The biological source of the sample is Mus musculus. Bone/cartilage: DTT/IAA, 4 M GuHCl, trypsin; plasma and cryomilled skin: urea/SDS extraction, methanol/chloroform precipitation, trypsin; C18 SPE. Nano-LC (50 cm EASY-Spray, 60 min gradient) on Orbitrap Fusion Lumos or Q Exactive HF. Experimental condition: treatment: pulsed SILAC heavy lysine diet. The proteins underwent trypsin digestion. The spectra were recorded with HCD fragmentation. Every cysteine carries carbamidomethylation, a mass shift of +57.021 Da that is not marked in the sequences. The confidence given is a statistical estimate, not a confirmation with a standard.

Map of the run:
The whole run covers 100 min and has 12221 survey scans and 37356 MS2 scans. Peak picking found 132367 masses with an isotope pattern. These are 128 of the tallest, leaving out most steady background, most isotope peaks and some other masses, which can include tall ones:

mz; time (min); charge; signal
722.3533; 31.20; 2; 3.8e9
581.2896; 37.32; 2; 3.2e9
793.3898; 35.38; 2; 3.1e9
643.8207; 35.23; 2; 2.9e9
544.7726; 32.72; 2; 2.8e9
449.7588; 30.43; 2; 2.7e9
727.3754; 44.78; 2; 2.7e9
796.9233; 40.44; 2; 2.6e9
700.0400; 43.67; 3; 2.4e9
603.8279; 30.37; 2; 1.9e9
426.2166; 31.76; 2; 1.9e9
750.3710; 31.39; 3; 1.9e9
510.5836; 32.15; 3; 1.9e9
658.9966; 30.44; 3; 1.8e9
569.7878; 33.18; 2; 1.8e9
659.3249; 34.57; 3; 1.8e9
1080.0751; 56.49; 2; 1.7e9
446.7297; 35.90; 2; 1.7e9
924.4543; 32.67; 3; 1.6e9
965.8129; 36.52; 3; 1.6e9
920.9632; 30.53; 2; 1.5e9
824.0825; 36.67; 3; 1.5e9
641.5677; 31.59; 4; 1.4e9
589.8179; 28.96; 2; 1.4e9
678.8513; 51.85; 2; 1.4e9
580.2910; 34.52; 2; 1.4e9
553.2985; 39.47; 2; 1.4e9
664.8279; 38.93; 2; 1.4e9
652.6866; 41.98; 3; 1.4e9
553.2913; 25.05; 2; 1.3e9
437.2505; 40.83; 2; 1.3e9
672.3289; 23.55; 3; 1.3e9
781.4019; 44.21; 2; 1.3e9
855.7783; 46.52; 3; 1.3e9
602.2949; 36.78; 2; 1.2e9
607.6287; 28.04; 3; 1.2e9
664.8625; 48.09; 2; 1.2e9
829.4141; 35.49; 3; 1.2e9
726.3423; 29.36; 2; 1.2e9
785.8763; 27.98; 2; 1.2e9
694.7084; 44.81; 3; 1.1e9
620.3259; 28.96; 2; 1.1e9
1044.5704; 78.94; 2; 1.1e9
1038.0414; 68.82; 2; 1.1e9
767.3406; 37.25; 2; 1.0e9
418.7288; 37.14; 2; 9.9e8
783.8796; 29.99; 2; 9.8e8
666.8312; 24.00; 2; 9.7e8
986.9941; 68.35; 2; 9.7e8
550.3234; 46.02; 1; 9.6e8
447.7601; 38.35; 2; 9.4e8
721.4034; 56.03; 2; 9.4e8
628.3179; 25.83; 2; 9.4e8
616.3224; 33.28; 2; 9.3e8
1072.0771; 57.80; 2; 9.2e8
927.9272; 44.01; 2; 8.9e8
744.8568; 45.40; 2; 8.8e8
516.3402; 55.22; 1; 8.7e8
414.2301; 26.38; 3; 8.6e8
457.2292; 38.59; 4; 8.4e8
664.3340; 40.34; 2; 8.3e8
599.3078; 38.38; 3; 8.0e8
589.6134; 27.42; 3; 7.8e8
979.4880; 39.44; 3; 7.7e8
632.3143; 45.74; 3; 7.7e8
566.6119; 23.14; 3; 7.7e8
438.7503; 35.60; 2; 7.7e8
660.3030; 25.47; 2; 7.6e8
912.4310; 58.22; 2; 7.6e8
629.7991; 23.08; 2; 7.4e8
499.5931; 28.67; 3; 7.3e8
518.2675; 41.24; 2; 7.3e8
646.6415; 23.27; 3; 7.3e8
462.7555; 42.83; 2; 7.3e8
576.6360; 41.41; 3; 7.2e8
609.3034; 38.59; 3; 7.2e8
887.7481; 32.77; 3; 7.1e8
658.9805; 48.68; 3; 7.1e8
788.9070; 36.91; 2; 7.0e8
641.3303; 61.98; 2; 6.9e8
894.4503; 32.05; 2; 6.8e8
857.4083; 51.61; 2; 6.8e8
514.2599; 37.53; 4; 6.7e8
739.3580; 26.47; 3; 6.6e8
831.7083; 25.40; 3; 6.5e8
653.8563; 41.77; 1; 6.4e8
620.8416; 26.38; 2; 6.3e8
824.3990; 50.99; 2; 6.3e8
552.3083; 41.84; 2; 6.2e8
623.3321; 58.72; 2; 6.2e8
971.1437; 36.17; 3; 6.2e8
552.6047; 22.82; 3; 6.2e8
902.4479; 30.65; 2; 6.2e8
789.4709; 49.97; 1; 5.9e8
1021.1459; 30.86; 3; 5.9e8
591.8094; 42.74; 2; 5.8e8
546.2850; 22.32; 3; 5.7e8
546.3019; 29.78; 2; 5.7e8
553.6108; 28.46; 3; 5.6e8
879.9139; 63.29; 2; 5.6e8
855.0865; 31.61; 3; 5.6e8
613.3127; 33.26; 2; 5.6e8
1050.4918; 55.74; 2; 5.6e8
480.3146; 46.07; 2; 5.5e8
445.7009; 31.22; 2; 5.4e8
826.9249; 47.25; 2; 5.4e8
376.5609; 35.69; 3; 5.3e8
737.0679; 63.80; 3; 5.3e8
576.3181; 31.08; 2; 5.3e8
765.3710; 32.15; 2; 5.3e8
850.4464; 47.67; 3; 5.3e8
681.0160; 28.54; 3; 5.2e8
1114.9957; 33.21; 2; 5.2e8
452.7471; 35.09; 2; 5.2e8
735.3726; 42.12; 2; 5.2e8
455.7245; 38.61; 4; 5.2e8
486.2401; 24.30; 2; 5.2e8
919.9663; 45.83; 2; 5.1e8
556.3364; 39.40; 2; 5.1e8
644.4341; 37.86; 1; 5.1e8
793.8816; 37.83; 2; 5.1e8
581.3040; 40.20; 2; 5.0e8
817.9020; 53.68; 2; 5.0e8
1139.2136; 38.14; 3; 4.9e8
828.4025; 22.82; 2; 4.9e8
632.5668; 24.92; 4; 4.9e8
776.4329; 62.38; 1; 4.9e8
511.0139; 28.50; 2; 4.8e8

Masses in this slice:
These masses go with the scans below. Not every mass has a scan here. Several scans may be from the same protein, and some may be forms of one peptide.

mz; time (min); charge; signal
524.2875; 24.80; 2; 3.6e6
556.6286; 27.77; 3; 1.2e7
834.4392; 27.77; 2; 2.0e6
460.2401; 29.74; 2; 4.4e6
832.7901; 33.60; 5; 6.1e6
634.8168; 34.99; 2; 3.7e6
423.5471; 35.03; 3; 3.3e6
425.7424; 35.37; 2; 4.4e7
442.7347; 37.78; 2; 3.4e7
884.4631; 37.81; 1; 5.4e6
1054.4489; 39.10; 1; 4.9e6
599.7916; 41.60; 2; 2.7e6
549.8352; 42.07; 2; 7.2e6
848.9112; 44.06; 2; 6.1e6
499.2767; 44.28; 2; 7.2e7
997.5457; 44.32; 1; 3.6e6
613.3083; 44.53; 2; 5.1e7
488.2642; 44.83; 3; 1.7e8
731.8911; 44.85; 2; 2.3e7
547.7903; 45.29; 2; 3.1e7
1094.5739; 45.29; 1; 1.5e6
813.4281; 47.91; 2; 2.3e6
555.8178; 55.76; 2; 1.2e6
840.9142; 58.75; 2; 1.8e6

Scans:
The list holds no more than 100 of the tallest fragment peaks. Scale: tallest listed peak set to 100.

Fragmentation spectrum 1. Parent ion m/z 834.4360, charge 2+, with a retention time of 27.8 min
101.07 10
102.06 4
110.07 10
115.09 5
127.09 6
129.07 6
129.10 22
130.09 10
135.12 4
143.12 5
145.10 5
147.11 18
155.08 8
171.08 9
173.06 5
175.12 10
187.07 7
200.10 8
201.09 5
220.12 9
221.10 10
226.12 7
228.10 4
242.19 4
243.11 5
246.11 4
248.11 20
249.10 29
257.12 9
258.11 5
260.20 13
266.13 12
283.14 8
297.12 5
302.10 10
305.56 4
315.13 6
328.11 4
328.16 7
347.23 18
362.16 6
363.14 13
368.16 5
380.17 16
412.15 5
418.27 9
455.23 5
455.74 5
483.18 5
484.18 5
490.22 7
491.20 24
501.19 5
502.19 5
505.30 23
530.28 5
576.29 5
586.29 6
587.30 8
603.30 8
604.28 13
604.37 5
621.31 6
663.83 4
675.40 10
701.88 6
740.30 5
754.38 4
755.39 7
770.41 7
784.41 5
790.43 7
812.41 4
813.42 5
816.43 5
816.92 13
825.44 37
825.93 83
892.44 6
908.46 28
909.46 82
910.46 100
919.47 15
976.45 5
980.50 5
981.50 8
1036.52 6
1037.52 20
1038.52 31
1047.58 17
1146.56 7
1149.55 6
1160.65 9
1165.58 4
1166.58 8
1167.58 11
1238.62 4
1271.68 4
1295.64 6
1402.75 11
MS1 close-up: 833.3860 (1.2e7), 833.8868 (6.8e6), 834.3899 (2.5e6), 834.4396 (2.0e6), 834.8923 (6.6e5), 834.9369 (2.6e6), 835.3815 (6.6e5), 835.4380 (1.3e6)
Assigned peaks: 147.11 is y1 +K | 260.20 is y2 +L | 347.23 is y3 +S | 418.27 is y4 +A | 505.30 is y5 +S | 604.37 is y6 +V | 675.40 is y7 +A | 790.43 is y8 +D | 919.47 is y9 +E | 1047.58 is y10 +K | 1160.65 is y11 +L | 1402.75 is y13 +NQ | 701.88 is y13^2+ | 770.41 is y14^2+ +H | 266.13 is b2 +QH | 380.17 is b3 +N | 621.31 is b5 +QL | 129.10 is y1-18 | 130.09 is y1-17 | 242.19 is y2-18 | 1271.68 is y12-17 | 248.11 is b2-18 | 249.10 is b2-17 | 362.16 is b3-18 | 363.14 is b3-17 | 490.22 is b4-18 | 491.20 is b4-17 | 603.30 is b5-18 | 604.28 is b5-17 | 976.45 is b8-17 | 1146.56 is b10-17 | 101.07 is a1 | 825.44 is parent-18^2+ | 825.93 is parent-17^2+ | 187.07 is internal-DA | 228.10 is internal-SAS-18 | 243.11 is internal-NQ | 246.11 is internal-SAS | 102.06 is Imm-E | 110.07 is Imm-H
Best hit: QHNQLKEDAVSASLK 0.99

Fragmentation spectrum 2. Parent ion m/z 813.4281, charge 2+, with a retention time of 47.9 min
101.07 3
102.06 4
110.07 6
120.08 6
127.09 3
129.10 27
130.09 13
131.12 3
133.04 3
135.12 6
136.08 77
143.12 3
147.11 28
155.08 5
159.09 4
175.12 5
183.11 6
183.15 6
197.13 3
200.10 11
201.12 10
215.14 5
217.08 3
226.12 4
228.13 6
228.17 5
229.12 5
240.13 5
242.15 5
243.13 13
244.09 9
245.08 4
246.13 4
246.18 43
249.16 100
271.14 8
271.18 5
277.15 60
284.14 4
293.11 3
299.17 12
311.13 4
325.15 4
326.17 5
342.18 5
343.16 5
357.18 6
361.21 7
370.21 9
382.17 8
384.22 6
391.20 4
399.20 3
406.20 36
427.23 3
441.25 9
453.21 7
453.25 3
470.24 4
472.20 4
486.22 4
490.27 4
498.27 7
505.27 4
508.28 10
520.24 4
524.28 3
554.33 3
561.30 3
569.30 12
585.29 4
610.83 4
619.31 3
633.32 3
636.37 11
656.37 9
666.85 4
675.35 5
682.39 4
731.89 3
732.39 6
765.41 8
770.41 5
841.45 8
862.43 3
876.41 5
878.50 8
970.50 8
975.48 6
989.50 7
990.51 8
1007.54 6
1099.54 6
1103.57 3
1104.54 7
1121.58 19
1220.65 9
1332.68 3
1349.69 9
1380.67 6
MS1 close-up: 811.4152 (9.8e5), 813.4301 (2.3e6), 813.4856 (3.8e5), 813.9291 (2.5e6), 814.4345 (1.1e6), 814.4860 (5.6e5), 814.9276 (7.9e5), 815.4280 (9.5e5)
Assigned peaks: 147.11 is y1 +K | 246.18 is y2 +V | 361.21 is y3 +D | 508.28 is y4 +F | 636.37 is y5 +K | 765.41 is y6 +E | 878.50 is y7 +L | 1007.54 is y8 +E | 1121.58 is y9 +N | 561.30 is y9^2+ | 1220.65 is y10 +V | 610.83 is y10^2+ | 1349.69 is y11 +E | 675.35 is y11^2+ | 731.89 is y12^2+ +L | 277.15 is b2 +YL | 406.20 is b3 +E | 505.27 is b4 +V | 619.31 is b5 +N | 633.32 is b10^2+ | 1380.67 is b11 +D | 129.10 is y1-18 | 130.09 is y1-17 | 228.17 is y2-18 | 490.27 is y4-18 | 990.51 is y8-17 | 1103.57 is y9-18 | 249.16 is a2 | 201.12 is internal-EV-28 | 215.14 is internal-LE-28 | 229.12 is internal-EV | 243.13 is internal-LE | 244.09 is internal-NE | 325.15 is internal-EVN-18 | 343.16 is internal-EVN | 357.18 is internal-NEL | 391.20 is internal-KFD | 472.20 is internal-EVNE | 486.22 is internal-NELE | 520.24 is internal-EKFD | 102.06 is Imm-E | 120.08 is Imm-F | 136.08 is Imm-Y
Best hit: YLEVNELEKFDVK 0.99

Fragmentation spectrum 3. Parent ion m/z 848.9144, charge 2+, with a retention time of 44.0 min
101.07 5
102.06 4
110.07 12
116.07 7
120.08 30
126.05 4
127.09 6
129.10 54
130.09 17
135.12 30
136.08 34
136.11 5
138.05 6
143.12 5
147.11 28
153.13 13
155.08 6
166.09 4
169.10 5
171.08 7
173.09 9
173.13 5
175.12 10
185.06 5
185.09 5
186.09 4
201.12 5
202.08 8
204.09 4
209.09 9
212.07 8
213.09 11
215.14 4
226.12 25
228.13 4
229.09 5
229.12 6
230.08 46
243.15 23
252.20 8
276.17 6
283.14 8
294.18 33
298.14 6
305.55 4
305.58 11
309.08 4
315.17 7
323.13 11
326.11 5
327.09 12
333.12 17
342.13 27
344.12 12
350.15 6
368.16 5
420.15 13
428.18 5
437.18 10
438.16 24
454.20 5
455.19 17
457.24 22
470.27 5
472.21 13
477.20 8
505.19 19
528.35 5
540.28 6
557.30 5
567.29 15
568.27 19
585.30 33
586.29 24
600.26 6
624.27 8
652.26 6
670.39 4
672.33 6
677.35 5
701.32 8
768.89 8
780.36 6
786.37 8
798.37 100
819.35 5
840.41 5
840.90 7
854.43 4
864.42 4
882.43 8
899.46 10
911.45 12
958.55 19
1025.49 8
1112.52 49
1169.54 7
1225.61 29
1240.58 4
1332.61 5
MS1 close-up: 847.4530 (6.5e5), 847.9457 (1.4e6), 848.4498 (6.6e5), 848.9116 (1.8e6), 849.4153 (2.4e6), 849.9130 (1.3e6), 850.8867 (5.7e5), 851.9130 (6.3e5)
Assigned peaks: 147.11 is y1 +K | 294.18 is y2 +F | 457.24 is y3 +Y | 586.29 is y4 +E | 701.32 is y5 +D | 798.37 is y6 +P | 911.45 is y7 +I | 1025.49 is y8 +N | 1112.52 is y9 +S | 1225.61 is y10 +I | 677.35 is y11^2+ +K | 230.08 is b2 +DN | 344.12 is b3 +N | 472.21 is b4 +K | 585.30 is b5 +I | 672.33 is b6 +S | 786.37 is b7 +N | 899.46 is b8 +I | 1240.58 is b11 +PDE | 129.10 is y1-18 | 130.09 is y1-17 | 276.17 is y2-18 | 780.36 is y6-18 | 212.07 is b2-18 | 326.11 is b3-18 | 327.09 is b3-17 | 454.20 is b4-18 | 455.19 is b4-17 | 567.29 is b5-18 | 568.27 is b5-17 | 882.43 is b8-17 | 202.08 is a2 | 557.30 is a5 | 173.13 is internal-IS-28 | 185.09 is internal-PD-28 | 201.12 is internal-IS | 213.09 is internal-PD | 228.13 is internal-NI | 229.09 is internal-NN | 243.15 is internal-NK | 315.17 is internal-ISN | 342.13 is internal-PDE | 470.27 is internal-NNKI | 505.19 is internal-PDEY | 652.26 is internal-PDEYF | 102.06 is Imm-E | 120.08 is Imm-F | 136.08 is Imm-Y
Best hit: DNNKISNIPDEYFK 0.99

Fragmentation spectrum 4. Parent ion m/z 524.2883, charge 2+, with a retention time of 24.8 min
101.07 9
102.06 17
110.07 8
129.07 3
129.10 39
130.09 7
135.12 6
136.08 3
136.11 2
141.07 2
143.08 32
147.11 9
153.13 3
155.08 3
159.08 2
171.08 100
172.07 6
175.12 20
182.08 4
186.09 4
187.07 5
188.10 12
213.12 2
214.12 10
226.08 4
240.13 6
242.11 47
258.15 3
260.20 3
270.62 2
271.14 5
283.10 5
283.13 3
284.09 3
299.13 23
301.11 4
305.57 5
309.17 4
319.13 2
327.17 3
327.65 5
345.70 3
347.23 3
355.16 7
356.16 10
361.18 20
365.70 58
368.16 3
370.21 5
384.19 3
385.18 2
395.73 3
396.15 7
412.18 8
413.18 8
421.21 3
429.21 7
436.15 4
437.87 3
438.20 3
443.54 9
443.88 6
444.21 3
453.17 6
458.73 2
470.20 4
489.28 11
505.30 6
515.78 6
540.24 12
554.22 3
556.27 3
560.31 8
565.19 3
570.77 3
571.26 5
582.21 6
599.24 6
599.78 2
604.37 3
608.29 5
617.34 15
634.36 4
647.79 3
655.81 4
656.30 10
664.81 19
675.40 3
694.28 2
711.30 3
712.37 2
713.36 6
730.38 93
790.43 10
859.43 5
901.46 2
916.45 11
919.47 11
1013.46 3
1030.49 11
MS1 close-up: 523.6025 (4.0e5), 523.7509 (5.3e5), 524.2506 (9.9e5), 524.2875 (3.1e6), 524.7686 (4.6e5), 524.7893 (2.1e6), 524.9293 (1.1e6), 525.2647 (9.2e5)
Compared with scan 1, the neutral mass is about 620.30 Da lighter. The peaks in common include scan 1's y1, y2, y3, y5, y6, y7, y8 and y9.
Assigned peaks: 147.11 is y1 +K | 260.20 is y2 +L | 347.23 is y3 +S | 505.30 is y5 +SA | 604.37 is y6 +V | 675.40 is y7 +A | 790.43 is y8 +D | 919.47 is y9 +E | 258.15 is b2 +KE | 444.21 is b4 +DA | 901.46 is b9 | 129.10 is y1-18 | 130.09 is y1-17 | 240.13 is b2-18 | 355.16 is b3-18 | 515.78 is parent-17^2+ | 102.06 is Imm-E
Best hit: KEDAVSASLK 0.90

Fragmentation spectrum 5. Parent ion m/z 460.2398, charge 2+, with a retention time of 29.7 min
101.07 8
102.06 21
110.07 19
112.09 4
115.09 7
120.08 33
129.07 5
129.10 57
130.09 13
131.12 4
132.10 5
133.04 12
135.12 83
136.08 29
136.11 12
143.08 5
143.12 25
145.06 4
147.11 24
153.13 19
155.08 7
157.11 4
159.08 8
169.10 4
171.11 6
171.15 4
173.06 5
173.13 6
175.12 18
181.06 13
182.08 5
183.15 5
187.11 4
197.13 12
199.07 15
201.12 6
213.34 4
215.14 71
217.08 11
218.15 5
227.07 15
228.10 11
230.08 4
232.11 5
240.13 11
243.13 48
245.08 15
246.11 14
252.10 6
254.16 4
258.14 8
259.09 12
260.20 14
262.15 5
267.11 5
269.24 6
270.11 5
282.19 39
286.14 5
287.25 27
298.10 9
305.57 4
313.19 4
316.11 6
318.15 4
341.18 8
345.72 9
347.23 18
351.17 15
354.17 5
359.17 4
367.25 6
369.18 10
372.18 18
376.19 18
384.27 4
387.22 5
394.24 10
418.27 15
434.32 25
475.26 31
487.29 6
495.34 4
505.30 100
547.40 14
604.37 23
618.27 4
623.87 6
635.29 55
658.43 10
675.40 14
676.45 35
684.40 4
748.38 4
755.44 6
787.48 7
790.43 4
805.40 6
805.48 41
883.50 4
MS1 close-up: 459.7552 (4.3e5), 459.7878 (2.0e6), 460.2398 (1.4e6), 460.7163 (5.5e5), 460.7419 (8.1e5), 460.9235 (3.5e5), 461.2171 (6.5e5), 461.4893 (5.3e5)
Relative to scan 4, the neutral mass is about 128.10 Da lighter. The peaks in common include scan 4's y1, y2, y3, y5, y6, y7 and y8. Moved by the same mass: scan 4's b4 to 316.11 (b3 here).
Assigned peaks: 147.11 is y1 +K | 260.20 is y2 +L | 347.23 is y3 +S | 418.27 is y4 +A | 505.30 is y5 +S | 604.37 is y6 +V | 675.40 is y7 +A | 790.43 is y8 +D | 245.08 is b2 +ED | 316.11 is b3 +A | 129.10 is y1-18 | 130.09 is y1-17 | 201.12 is y4-17^2+ | 487.29 is y5-18 | 227.07 is b2-18 | 298.10 is b3-18 | 102.06 is a1 | 217.08 is a2 | 228.10 is internal-SAS-18 | 240.13 is internal-AVS-18 | 246.11 is internal-SAS | 258.14 is internal-AVS | 286.14 is internal-DAV
Best hit: EDAVSASLK 0.99

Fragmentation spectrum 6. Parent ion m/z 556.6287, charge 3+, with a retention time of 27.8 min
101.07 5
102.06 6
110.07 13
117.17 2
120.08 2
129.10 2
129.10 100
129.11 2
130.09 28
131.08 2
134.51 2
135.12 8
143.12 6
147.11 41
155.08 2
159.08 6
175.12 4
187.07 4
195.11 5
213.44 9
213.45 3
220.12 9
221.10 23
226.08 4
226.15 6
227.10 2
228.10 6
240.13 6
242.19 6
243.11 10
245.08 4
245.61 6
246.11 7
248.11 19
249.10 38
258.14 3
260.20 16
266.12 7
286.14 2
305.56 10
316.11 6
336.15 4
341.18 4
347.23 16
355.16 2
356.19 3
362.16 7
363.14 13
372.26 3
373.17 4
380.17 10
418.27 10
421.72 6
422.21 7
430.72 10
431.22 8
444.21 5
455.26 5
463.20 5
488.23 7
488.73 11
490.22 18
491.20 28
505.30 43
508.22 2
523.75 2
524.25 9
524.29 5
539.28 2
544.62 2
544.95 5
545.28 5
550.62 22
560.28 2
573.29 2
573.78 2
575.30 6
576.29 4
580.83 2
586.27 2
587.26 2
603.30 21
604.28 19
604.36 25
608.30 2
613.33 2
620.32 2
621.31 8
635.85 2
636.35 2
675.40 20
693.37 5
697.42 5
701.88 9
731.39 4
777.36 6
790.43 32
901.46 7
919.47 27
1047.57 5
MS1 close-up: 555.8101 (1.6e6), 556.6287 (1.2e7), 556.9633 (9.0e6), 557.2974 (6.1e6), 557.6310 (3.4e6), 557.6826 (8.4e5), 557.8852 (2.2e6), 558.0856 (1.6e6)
Same neutral mass as scan 1, in a different charge state and at about the same time. Recurring here: scan 1's y4, y5, y6, y7, y8, y9, y10 and y13^2+.
Assigned peaks: 147.11 is y1 +K | 260.20 is y2 +L | 347.23 is y3 +S | 418.27 is y4 +A | 505.30 is y5 +S | 604.36 is y6 +V | 675.40 is y7 +A | 790.43 is y8 +D | 919.47 is y9 +E | 1047.57 is y10 +K | 524.29 is y10^2+ | 580.83 is y11^2+ +L | 701.88 is y13^2+ +NQ | 266.12 is b2 +QH | 380.17 is b3 +N | 508.22 is b4 +Q | 621.31 is b5 +L | 129.10 is y1-18 | 130.09 is y1-17 | 242.19 is y2-18 | 901.46 is y9-18 | 635.85 is y12-18^2+ | 636.35 is y12-17^2+ | 693.37 is y13-17^2+ | 248.11 is b2-18 | 249.10 is b2-17 | 362.16 is b3-18 | 363.14 is b3-17 | 490.22 is b4-18 | 491.20 is b4-17 | 245.61 is b4-18^2+ | 603.30 is b5-18 | 604.28 is b5-17 | 731.39 is b6-18 | 430.72 is b7-18^2+ | 431.22 is b7-17^2+ | 488.23 is b8-18^2+ | 488.73 is b8-17^2+ | 523.75 is b9-18^2+ | 524.25 is b9-17^2+ | 573.29 is b10-18^2+ | 573.78 is b10-17^2+ | 101.07 is a1 | 550.62 is parent-18^3+ | 131.08 is internal-SA-28 | 159.08 is internal-SA | 187.07 is internal-DA | 228.10 is internal-SAS-18 | 240.13 is internal-KE-18 | 243.11 is internal-NQ | 245.08 is internal-ED | 246.11 is internal-SAS | 258.14 is internal-KE | 286.14 is internal-DAV | 316.11 is internal-EDA | 355.16 is internal-KED-18 | 356.19 is internal-NQL | 373.17 is internal-KED | 444.21 is internal-KEDA | 102.06 is Imm-E | 110.07 is Imm-H
Best hit: QHNQLKEDAVSASLK 0.99

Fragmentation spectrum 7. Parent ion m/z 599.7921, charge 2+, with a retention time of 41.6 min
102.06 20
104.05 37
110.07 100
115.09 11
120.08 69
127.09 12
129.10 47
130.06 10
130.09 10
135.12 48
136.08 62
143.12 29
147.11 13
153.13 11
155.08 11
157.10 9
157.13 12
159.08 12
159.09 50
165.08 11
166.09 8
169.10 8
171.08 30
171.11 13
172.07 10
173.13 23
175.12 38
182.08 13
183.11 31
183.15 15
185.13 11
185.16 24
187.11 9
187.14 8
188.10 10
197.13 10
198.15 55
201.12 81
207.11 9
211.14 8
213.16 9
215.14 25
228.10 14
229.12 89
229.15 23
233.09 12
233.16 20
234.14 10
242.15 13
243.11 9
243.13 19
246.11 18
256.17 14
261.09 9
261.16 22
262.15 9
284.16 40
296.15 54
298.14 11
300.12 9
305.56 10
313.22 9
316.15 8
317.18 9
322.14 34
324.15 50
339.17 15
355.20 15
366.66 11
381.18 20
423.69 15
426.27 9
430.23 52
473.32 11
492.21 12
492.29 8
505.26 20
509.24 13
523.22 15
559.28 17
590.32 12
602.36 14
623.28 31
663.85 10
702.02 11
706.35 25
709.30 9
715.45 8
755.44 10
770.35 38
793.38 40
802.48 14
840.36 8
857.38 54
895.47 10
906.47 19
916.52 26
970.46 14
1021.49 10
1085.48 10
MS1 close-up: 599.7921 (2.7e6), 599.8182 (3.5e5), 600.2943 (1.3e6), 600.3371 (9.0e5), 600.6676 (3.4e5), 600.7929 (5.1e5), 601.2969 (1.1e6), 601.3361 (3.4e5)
Assigned peaks: 147.11 is y1 +K | 234.14 is y2 +S | 381.18 is y3 +M[Oxidation] | 509.24 is y4 +Q | 623.28 is y5 +N | 770.35 is y6 +F | 857.38 is y7 +S | 970.46 is y8 +L | 229.12 is b2 +LD | 129.10 is y1-18 | 130.09 is y1-17 | 317.18 is y3-64 | 492.21 is y4-17 | 559.28 is y5-64 | 706.35 is y6-64 | 793.38 is y7-64 | 840.36 is y7-17 | 906.47 is y8-64 | 1021.49 is y9-64 | 201.12 is a2 | 298.14 is internal-DLS-18 | 316.15 is internal-DLS | 104.05 is Imm-M | 120.08 is Imm-F
Best hit: LDLSFNQM[Oxidation]SK 0.99

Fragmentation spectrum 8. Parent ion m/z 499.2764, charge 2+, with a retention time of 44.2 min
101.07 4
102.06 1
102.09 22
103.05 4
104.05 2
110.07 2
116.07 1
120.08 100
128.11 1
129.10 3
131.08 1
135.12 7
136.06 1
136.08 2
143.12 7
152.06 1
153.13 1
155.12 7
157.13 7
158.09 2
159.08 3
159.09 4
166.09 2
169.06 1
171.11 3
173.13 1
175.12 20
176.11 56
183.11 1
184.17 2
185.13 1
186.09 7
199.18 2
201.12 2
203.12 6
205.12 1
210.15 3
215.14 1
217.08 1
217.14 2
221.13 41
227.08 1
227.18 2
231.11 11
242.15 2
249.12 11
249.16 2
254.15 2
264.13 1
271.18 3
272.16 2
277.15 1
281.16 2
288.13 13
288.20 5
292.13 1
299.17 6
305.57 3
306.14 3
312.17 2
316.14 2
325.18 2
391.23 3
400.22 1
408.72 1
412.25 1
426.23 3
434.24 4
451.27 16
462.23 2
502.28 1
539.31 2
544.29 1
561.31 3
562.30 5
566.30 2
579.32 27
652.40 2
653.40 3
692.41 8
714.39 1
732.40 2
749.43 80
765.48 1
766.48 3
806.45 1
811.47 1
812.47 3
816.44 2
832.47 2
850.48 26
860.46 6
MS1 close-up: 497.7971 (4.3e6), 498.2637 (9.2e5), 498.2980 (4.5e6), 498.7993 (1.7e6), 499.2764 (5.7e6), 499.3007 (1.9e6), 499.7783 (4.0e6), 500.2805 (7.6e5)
Assigned peaks: 175.12 is y1 +R | 288.20 is y2 +L | 451.27 is y3 +Y | 579.32 is y4 +Q | 692.41 is y5 +L | 749.43 is y6 +G | 850.48 is y7 +T | 249.12 is b2 +FT | 306.14 is b3 +G | 158.09 is y1-17 | 271.18 is y2-17 | 434.24 is y3-17 | 561.31 is y4-18 | 562.30 is y4-17 | 732.40 is y6-17 | 832.47 is y7-18 | 231.11 is b2-18 | 288.13 is b3-18 | 221.13 is a2 | 131.08 is internal-TG-28 | 143.12 is internal-GL-28 | 159.08 is internal-TG | 171.11 is internal-GL | 242.15 is internal-LQ | 249.16 is internal-YL-28 | 254.15 is internal-TGL-18 | 264.13 is internal-QY-28 | 272.16 is internal-TGL | 277.15 is internal-YL | 292.13 is internal-QY | 299.17 is internal-GLQ | 400.22 is internal-TGLQ | 462.23 is internal-GLQY | 101.07 is Imm-Q | 120.08 is Imm-F | 136.08 is Imm-Y
Best hit: FTGLQYLR 0.99

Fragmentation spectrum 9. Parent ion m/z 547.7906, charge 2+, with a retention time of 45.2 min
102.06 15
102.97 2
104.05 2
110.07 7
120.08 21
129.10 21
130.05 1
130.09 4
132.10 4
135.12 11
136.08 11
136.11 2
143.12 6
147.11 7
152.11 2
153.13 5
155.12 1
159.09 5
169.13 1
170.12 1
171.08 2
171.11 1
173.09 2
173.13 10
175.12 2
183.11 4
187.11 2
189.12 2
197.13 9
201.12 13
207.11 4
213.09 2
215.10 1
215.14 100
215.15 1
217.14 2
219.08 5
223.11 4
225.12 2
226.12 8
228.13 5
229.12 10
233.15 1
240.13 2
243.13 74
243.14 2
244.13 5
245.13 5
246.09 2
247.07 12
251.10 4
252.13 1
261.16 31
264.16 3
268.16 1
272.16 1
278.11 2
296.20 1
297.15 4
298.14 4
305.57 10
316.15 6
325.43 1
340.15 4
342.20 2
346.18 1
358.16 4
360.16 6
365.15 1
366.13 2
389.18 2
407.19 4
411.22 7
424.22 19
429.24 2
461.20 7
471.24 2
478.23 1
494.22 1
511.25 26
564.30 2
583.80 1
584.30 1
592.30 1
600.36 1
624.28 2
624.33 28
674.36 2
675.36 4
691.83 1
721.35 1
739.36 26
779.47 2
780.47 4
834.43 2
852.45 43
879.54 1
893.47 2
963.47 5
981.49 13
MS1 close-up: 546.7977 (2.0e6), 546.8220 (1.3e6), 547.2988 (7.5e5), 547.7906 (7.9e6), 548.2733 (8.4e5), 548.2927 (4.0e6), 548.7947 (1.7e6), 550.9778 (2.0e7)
Assigned peaks: 147.11 is y1 +K | 261.16 is y2 +N | 424.22 is y3 +Y | 511.25 is y4 +S | 624.33 is y5 +L | 739.36 is y6 +D | 852.45 is y7 +L | 981.49 is y8 +E | 243.13 is b2 +LE | 471.24 is b4 +LD | 129.10 is y1-18 | 130.09 is y1-17 | 243.14 is y2-18 | 244.13 is y2-17 | 407.19 is y3-17 | 494.22 is y4-17 | 721.35 is y6-18 | 963.47 is y8-18 | 225.12 is b2-18 | 215.14 is a2 | 173.13 is internal-LS-28 | 183.11 is internal-LS-18 | 201.12 is internal-LS | 223.11 is internal-SY-28 | 229.12 is internal-LD | 251.10 is internal-SY | 278.11 is internal-YN | 298.14 is internal-DLS-18 | 316.15 is internal-DLS | 340.15 is internal-ELD-18 | 342.20 is internal-LDL | 358.16 is internal-ELD | 365.15 is internal-SYN | 478.23 is internal-LSYN | 102.06 is Imm-E | 136.08 is Imm-Y
Best hit: LELDLSYNK 0.99

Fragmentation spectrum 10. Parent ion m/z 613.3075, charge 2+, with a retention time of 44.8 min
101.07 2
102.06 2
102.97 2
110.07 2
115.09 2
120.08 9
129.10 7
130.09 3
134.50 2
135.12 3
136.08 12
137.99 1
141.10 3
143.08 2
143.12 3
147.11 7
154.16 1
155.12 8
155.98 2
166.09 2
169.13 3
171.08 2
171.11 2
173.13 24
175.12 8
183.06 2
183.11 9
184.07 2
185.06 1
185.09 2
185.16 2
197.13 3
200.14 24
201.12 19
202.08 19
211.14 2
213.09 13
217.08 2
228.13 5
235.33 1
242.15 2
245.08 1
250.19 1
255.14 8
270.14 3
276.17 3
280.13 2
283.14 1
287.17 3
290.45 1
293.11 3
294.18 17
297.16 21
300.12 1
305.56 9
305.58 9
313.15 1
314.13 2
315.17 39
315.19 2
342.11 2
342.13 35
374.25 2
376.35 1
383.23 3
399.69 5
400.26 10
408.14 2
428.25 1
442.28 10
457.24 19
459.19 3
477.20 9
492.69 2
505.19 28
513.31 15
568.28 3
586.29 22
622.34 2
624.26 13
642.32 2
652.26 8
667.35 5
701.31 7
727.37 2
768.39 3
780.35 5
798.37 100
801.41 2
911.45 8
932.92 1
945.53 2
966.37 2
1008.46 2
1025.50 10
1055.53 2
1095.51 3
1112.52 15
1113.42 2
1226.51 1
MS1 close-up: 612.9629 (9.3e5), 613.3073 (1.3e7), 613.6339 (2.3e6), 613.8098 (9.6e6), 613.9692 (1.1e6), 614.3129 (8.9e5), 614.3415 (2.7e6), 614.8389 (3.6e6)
Relative to scan 3, this peptide measures about 471.21 Da lighter. Recurring here: scan 3's y2, y3, y4, y5, y6, y7, y8 and y9. Shifted by that mass: scan 3's b6 to 201.12 (b2 here), b7 to 315.17 (b3 here), b8 to 428.25 (b4 here).
Assigned peaks: 147.11 is y1 +K | 294.18 is y2 +F | 457.24 is y3 +Y | 586.29 is y4 +E | 701.31 is y5 +D | 798.37 is y6 +P | 399.69 is y6^2+ | 911.45 is y7 +I | 1025.50 is y8 +N | 1112.52 is y9 +S | 201.12 is b2 +IS | 315.17 is b3 +N | 428.25 is b4 +I | 129.10 is y1-18 | 130.09 is y1-17 | 276.17 is y2-18 | 568.28 is y4-18 | 780.35 is y6-18 | 1008.46 is y8-17 | 183.11 is b2-18 | 297.16 is b3-18 | 173.13 is a2 | 287.17 is a3 | 400.26 is a4 | 184.07 is internal-SN-18 | 185.09 is internal-PD-28 | 200.14 is internal-NI-28 | 202.08 is internal-SN | 211.14 is internal-IP | 213.09 is internal-PD | 217.08 is internal-DE-28 | 228.13 is internal-NI | 245.08 is internal-DE | 293.11 is internal-EY | 342.13 is internal-PDE | 408.14 is internal-DEY | 505.19 is internal-PDEY | 652.26 is internal-PDEYF | 102.06 is Imm-E | 120.08 is Imm-F | 136.08 is Imm-Y
Best hit: ISNIPDEYFK 0.99

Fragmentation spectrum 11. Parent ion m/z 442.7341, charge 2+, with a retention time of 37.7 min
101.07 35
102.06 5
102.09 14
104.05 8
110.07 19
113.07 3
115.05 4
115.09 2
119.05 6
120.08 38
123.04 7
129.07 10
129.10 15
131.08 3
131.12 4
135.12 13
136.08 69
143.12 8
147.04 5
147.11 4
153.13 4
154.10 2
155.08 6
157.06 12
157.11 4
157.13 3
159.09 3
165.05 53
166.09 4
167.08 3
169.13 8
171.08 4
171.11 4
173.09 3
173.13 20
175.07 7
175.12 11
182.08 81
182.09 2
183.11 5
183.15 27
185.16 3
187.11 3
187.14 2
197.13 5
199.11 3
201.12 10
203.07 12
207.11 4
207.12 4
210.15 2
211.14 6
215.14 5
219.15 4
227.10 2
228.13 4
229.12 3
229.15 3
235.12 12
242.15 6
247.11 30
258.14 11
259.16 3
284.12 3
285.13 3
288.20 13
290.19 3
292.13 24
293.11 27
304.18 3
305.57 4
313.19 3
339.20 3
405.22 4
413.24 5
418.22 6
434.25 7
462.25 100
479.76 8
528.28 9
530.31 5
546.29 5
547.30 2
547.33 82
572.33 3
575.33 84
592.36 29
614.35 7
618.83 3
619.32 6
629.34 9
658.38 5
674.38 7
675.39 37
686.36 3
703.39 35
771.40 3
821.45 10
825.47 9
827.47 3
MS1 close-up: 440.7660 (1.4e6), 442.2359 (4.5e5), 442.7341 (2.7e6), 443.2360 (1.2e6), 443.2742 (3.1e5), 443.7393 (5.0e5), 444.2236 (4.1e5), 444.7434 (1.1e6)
Assigned peaks: 182.08 is y1 +Y | 304.18 is b2 +RF | 405.22 is b3 +T | 462.25 is b4 +G | 575.33 is b5 +L | 703.39 is b6 +Q | 292.13 is y2-18 | 293.11 is y2-17 | 686.36 is b6-17 | 434.25 is a4 | 547.33 is a5 | 675.39 is a6 | 101.07 is Imm-Q | 120.08 is Imm-F | 136.08 is Imm-Y
Best hit: RFTGLQY 0.95

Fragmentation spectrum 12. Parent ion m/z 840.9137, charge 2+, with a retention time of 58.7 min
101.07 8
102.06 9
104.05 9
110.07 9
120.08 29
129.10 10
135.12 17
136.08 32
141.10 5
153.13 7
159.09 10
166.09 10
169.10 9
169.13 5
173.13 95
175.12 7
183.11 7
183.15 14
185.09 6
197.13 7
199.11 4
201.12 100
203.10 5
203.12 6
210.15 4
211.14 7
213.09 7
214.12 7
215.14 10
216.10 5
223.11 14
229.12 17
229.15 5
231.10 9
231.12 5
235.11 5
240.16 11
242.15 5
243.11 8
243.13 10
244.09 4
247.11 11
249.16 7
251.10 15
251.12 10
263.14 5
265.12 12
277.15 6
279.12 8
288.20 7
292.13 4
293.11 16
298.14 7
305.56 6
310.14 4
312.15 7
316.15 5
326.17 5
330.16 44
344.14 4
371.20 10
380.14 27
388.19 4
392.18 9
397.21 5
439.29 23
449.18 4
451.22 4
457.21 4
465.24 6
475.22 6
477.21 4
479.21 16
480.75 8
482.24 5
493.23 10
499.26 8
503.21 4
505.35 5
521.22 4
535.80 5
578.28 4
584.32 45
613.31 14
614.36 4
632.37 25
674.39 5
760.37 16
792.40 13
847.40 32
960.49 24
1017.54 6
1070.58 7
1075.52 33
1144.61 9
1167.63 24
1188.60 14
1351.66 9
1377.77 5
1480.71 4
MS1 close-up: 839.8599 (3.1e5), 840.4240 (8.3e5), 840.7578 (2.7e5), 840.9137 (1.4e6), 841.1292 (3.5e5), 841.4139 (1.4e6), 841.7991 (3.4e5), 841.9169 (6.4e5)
Assigned peaks: 153.13 is y1 +K[Label:13C(6)] | 240.16 is y2 +S | 371.20 is y3 +M | 499.26 is y4 +Q | 613.31 is y5 +N | 760.37 is y6 +F | 847.40 is y7 +S | 960.49 is y8 +L | 480.75 is y8^2+ | 1075.52 is y9 +D | 1188.60 is y10 +L | 1351.66 is y11 +Y | 1480.71 is y12 +E | 201.12 is b2 +SL | 330.16 is b3 +E | 493.23 is b4 +Y | 135.12 is y1-18 | 482.24 is y4-17 | 183.11 is b2-18 | 312.15 is b3-18 | 475.22 is b4-18 | 173.13 is a2 | 465.24 is a4 | 215.14 is internal-LE-28 | 229.12 is internal-LD | 235.11 is internal-SF | 243.11 is internal-NQ | 243.13 is internal-LE | 249.16 is internal-YL-28 | 265.12 is internal-EY-28 | 277.15 is internal-YL | 293.11 is internal-EY | 298.14 is internal-DLS-18 | 316.15 is internal-DLS | 392.18 is internal-YLD | 477.21 is internal-SFNQ | 521.22 is internal-EYLD | 101.07 is Imm-Q | 102.06 is Imm-E | 104.05 is Imm-M | 120.08 is Imm-F | 136.08 is Imm-Y
Best hit: SLEYLDLSFNQMSK[Label:13C(6)] 0.99

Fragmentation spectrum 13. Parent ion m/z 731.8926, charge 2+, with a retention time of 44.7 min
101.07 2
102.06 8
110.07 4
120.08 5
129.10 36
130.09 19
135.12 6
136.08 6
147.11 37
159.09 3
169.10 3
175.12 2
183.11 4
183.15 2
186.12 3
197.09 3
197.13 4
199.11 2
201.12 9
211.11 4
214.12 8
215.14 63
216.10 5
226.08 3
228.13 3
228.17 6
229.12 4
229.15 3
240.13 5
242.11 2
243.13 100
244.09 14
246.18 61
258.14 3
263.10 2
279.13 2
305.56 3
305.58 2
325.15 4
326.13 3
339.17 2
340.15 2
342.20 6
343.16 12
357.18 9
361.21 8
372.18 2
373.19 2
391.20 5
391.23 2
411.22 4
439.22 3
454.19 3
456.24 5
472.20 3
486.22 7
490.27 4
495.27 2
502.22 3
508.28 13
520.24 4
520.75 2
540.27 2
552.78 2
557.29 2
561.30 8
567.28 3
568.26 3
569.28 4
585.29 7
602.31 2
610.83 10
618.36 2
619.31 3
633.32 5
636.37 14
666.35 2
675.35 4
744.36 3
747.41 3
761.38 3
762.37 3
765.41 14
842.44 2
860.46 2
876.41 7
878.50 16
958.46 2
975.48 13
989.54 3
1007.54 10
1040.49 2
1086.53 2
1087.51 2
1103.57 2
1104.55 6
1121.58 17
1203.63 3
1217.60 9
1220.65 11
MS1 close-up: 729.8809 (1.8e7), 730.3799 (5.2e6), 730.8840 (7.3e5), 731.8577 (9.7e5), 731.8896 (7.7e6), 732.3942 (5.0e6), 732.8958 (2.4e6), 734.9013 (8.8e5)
Relative to scan 2, this peptide measures about 163.07 Da lighter. Recurring here: scan 2's y6, y7, y8, y9, y9^2+, y10, y10^2+ and y11^2+. Moved by the same mass: that scan's b3 to 243.13 (b2 here), b4 to 342.20 (b3 here), b5 to 456.24 (b4 here), b11 to 1217.60 (b10 here).
Assigned peaks: 147.11 is y1 +K | 246.18 is y2 +V | 361.21 is y3 +D | 508.28 is y4 +F | 636.37 is y5 +K | 765.41 is y6 +E | 878.50 is y7 +L | 1007.54 is y8 +E | 1121.58 is y9 +N | 561.30 is y9^2+ | 1220.65 is y10 +V | 610.83 is y10^2+ | 675.35 is y11^2+ +E | 243.13 is b2 +LE | 342.20 is b3 +V | 456.24 is b4 +N | 585.29 is b5 +E | 1217.60 is b10 | 129.10 is y1-18 | 130.09 is y1-17 | 228.17 is y2-18 | 229.15 is y2-17 | 490.27 is y4-18 | 618.36 is y5-18 | 747.41 is y6-18 | 989.54 is y8-18 | 495.27 is y8-18^2+ | 1103.57 is y9-18 | 1104.55 is y9-17 | 552.78 is y9-17^2+ | 1203.63 is y10-17 | 602.31 is y10-17^2+ | 666.35 is y11-18^2+ | 439.22 is b4-17 | 567.28 is b5-18 | 568.26 is b5-17 | 215.14 is a2 | 557.29 is a5 | 186.12 is internal-VN-28 | 201.12 is internal-EV-28 | 211.11 is internal-EV-18 | 214.12 is internal-VN | 216.10 is internal-NE-28 | 226.08 is internal-NE-18 | 229.12 is internal-EV | 240.13 is internal-EK-18 | 244.09 is internal-NE | 258.14 is internal-EK | 263.10 is internal-FD | 325.15 is internal-EVN-18 | 339.17 is internal-NEL-18 | 343.16 is internal-EVN | 357.18 is internal-NEL | 372.18 is internal-ELE | 391.20 is internal-KFD | 472.20 is internal-EVNE | 486.22 is internal-NELE | 520.24 is internal-EKFD | 102.06 is Imm-E | 120.08 is Imm-F
Best hit: LEVNELEKFDVK 0.99

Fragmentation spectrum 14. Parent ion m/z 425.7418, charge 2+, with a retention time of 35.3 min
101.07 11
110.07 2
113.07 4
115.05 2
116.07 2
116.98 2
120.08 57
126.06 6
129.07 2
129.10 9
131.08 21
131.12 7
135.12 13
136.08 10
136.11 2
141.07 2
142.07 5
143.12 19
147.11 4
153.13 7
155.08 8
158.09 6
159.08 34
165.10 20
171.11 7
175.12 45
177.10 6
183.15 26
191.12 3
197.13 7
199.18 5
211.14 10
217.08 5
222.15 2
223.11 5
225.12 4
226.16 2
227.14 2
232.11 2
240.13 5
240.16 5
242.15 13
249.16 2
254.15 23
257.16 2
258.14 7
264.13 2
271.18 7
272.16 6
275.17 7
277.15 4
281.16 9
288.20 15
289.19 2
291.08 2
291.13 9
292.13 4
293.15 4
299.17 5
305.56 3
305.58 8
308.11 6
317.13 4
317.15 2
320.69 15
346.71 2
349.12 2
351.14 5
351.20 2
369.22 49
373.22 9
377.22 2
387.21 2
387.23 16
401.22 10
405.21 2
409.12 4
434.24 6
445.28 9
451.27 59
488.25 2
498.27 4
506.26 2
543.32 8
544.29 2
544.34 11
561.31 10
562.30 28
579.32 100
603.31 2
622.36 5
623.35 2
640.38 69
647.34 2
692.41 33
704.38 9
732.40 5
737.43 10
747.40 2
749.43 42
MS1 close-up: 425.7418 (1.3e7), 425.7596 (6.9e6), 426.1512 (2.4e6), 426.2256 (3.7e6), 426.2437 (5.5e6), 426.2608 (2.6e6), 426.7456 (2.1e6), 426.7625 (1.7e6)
Relative to scan 8, this peptide measures about 147.07 Da lighter. Shared peaks include scan 8's y1, y2, y3, y4, y5 and y6. Shifted by that mass: that scan's b3 to 159.08 (b2 here).
Assigned peaks: 175.12 is y1 +R | 288.20 is y2 +L | 451.27 is y3 +Y | 579.32 is y4 +Q | 692.41 is y5 +L | 346.71 is y5^2+ | 749.43 is y6 +G | 159.08 is b2 +TG | 272.16 is b3 +L | 158.09 is y1-17 | 271.18 is y2-17 | 434.24 is y3-17 | 561.31 is y4-18 | 562.30 is y4-17 | 732.40 is y6-17 | 141.07 is b2-18 | 254.15 is b3-18 | 131.08 is a2 | 143.12 is internal-GL-28 | 171.11 is internal-GL | 242.15 is internal-LQ | 249.16 is internal-YL-28 | 264.13 is internal-QY-28 | 277.15 is internal-YL | 292.13 is internal-QY | 299.17 is internal-GLQ | 405.21 is internal-LQY | 101.07 is Imm-Q | 136.08 is Imm-Y
Best hit: TGLQYLR 0.99

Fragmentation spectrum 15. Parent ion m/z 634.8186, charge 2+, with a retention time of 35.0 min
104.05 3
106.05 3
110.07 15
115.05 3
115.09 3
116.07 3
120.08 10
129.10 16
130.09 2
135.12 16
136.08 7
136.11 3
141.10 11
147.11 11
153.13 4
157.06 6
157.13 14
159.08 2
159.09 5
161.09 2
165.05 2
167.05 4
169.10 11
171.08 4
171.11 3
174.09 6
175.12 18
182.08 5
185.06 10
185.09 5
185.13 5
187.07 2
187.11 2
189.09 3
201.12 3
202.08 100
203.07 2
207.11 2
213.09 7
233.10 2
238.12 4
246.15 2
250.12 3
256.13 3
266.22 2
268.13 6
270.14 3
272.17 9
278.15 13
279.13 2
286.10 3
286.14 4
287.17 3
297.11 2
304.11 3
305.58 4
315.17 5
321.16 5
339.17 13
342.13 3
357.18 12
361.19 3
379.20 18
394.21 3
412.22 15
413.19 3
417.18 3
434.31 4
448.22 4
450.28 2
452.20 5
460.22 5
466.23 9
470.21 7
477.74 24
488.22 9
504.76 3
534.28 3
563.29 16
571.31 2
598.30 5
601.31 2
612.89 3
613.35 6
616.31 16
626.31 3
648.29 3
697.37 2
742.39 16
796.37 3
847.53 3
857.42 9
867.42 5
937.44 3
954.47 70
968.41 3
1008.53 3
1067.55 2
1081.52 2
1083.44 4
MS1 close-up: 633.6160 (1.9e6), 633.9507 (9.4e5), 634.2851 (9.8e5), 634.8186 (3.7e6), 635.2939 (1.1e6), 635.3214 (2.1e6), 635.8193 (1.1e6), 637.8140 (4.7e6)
Assigned peaks: 175.12 is y1 +R | 450.28 is y3 +FK | 613.35 is y4 +Y | 742.39 is y5 +E | 857.42 is y6 +D | 954.47 is y7 +P | 477.74 is y7^2+ | 1067.55 is y8 +I | 534.28 is y8^2+ | 202.08 is b2 +SN | 315.17 is b3 +I | 412.22 is b4 +P | 937.44 is y7-17 | 185.06 is b2-17 | 394.21 is b4-18 | 174.09 is a2 | 287.17 is a3 | 185.09 is internal-PD-28 | 213.09 is internal-PD | 342.13 is internal-PDE | 120.08 is Imm-F | 136.08 is Imm-Y
Best hit: SNIPDEYFKR 0.99

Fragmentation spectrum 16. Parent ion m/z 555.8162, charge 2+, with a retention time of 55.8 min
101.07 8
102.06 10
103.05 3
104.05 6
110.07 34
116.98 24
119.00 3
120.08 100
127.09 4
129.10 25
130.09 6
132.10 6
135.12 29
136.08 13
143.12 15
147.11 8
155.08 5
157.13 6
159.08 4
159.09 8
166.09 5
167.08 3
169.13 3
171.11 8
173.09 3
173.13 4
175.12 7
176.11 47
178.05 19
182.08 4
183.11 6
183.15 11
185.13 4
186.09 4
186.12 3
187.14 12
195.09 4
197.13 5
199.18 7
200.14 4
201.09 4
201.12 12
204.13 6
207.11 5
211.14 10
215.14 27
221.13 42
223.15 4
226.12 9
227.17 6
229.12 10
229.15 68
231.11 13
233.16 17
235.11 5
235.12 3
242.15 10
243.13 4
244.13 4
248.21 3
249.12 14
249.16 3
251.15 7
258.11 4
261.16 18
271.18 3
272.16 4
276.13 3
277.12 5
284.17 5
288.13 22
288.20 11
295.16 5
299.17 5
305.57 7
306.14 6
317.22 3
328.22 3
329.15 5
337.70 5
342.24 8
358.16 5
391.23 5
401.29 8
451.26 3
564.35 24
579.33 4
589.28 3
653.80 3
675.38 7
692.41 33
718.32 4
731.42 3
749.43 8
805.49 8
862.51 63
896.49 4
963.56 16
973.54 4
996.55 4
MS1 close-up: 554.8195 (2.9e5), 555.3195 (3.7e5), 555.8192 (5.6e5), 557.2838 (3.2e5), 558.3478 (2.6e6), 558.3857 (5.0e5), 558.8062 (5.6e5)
Relative to scan 8, this peptide measures about 113.08 Da heavier. Shared peaks include that scan's b2 and b3. Shifted by that mass: scan 8's y1 to 288.20 (y2 here), y2 to 401.29 (y3 here), y3 to 564.35 (y4 here), y4 to 692.41 (y5 here), y5 to 805.49 (y6 here).
Assigned peaks: 132.10 is y1 +L | 288.20 is y2 +R | 401.29 is y3 +L | 564.35 is y4 +Y | 692.41 is y5 +Q | 805.49 is y6 +L | 862.51 is y7 +G | 963.56 is y8 +T | 249.12 is b2 +FT | 306.14 is b3 +G | 271.18 is y2-17 | 675.38 is y5-17 | 231.11 is b2-18 | 288.13 is b3-18 | 221.13 is a2 | 272.16 is internal-TGL | 299.17 is internal-GLQ | 101.07 is Imm-Q | 120.08 is Imm-F | 136.08 is Imm-Y
Best hit: FTGLQYLRL 0.99

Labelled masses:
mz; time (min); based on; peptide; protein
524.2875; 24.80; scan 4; KEDAVSASLK; Lum
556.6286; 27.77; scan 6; QHNQLKEDAVSASLK; Lum
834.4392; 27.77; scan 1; QHNQLKEDAVSASLK; Lum
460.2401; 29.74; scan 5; EDAVSASLK; Lum
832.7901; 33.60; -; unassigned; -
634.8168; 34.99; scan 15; SNIPDEYFKR; Lum
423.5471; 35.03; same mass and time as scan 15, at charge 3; SNIPDEYFKR; Lum
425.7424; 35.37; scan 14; TGLQYLR; Lum
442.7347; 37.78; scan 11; RFTGLQY; Lum
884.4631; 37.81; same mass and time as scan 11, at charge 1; RFTGLQY; Lum
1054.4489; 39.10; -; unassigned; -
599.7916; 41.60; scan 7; LDLSFNQM[Oxidation]SK; Lum
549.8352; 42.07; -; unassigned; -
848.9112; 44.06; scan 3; DNNKISNIPDEYFK; Lum
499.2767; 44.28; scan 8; FTGLQYLR; Lum
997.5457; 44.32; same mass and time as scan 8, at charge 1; FTGLQYLR; Lum
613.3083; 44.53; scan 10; ISNIPDEYFK; Lum
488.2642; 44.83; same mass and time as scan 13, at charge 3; LEVNELEKFDVK; Lum
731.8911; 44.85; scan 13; LEVNELEKFDVK; Lum
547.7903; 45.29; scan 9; LELDLSYNK; Lum
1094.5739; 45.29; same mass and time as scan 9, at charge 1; LELDLSYNK; Lum
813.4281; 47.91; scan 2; YLEVNELEKFDVK; Lum
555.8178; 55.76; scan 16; FTGLQYLRL; Lum
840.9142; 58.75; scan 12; SLEYLDLSFNQMSK[Label:13C(6)]; Lum

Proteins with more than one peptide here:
- Scans 1, 2, 3, 4, 5, 6, 7, 8, 9, 10, 11, 12, 13, 14, 15 and 16: 15 peptides of Lumican (Lum, P51885). These scans cover residues 167-181, 185-198, 213-236, 257-265 and 280-292 of its 338 residues.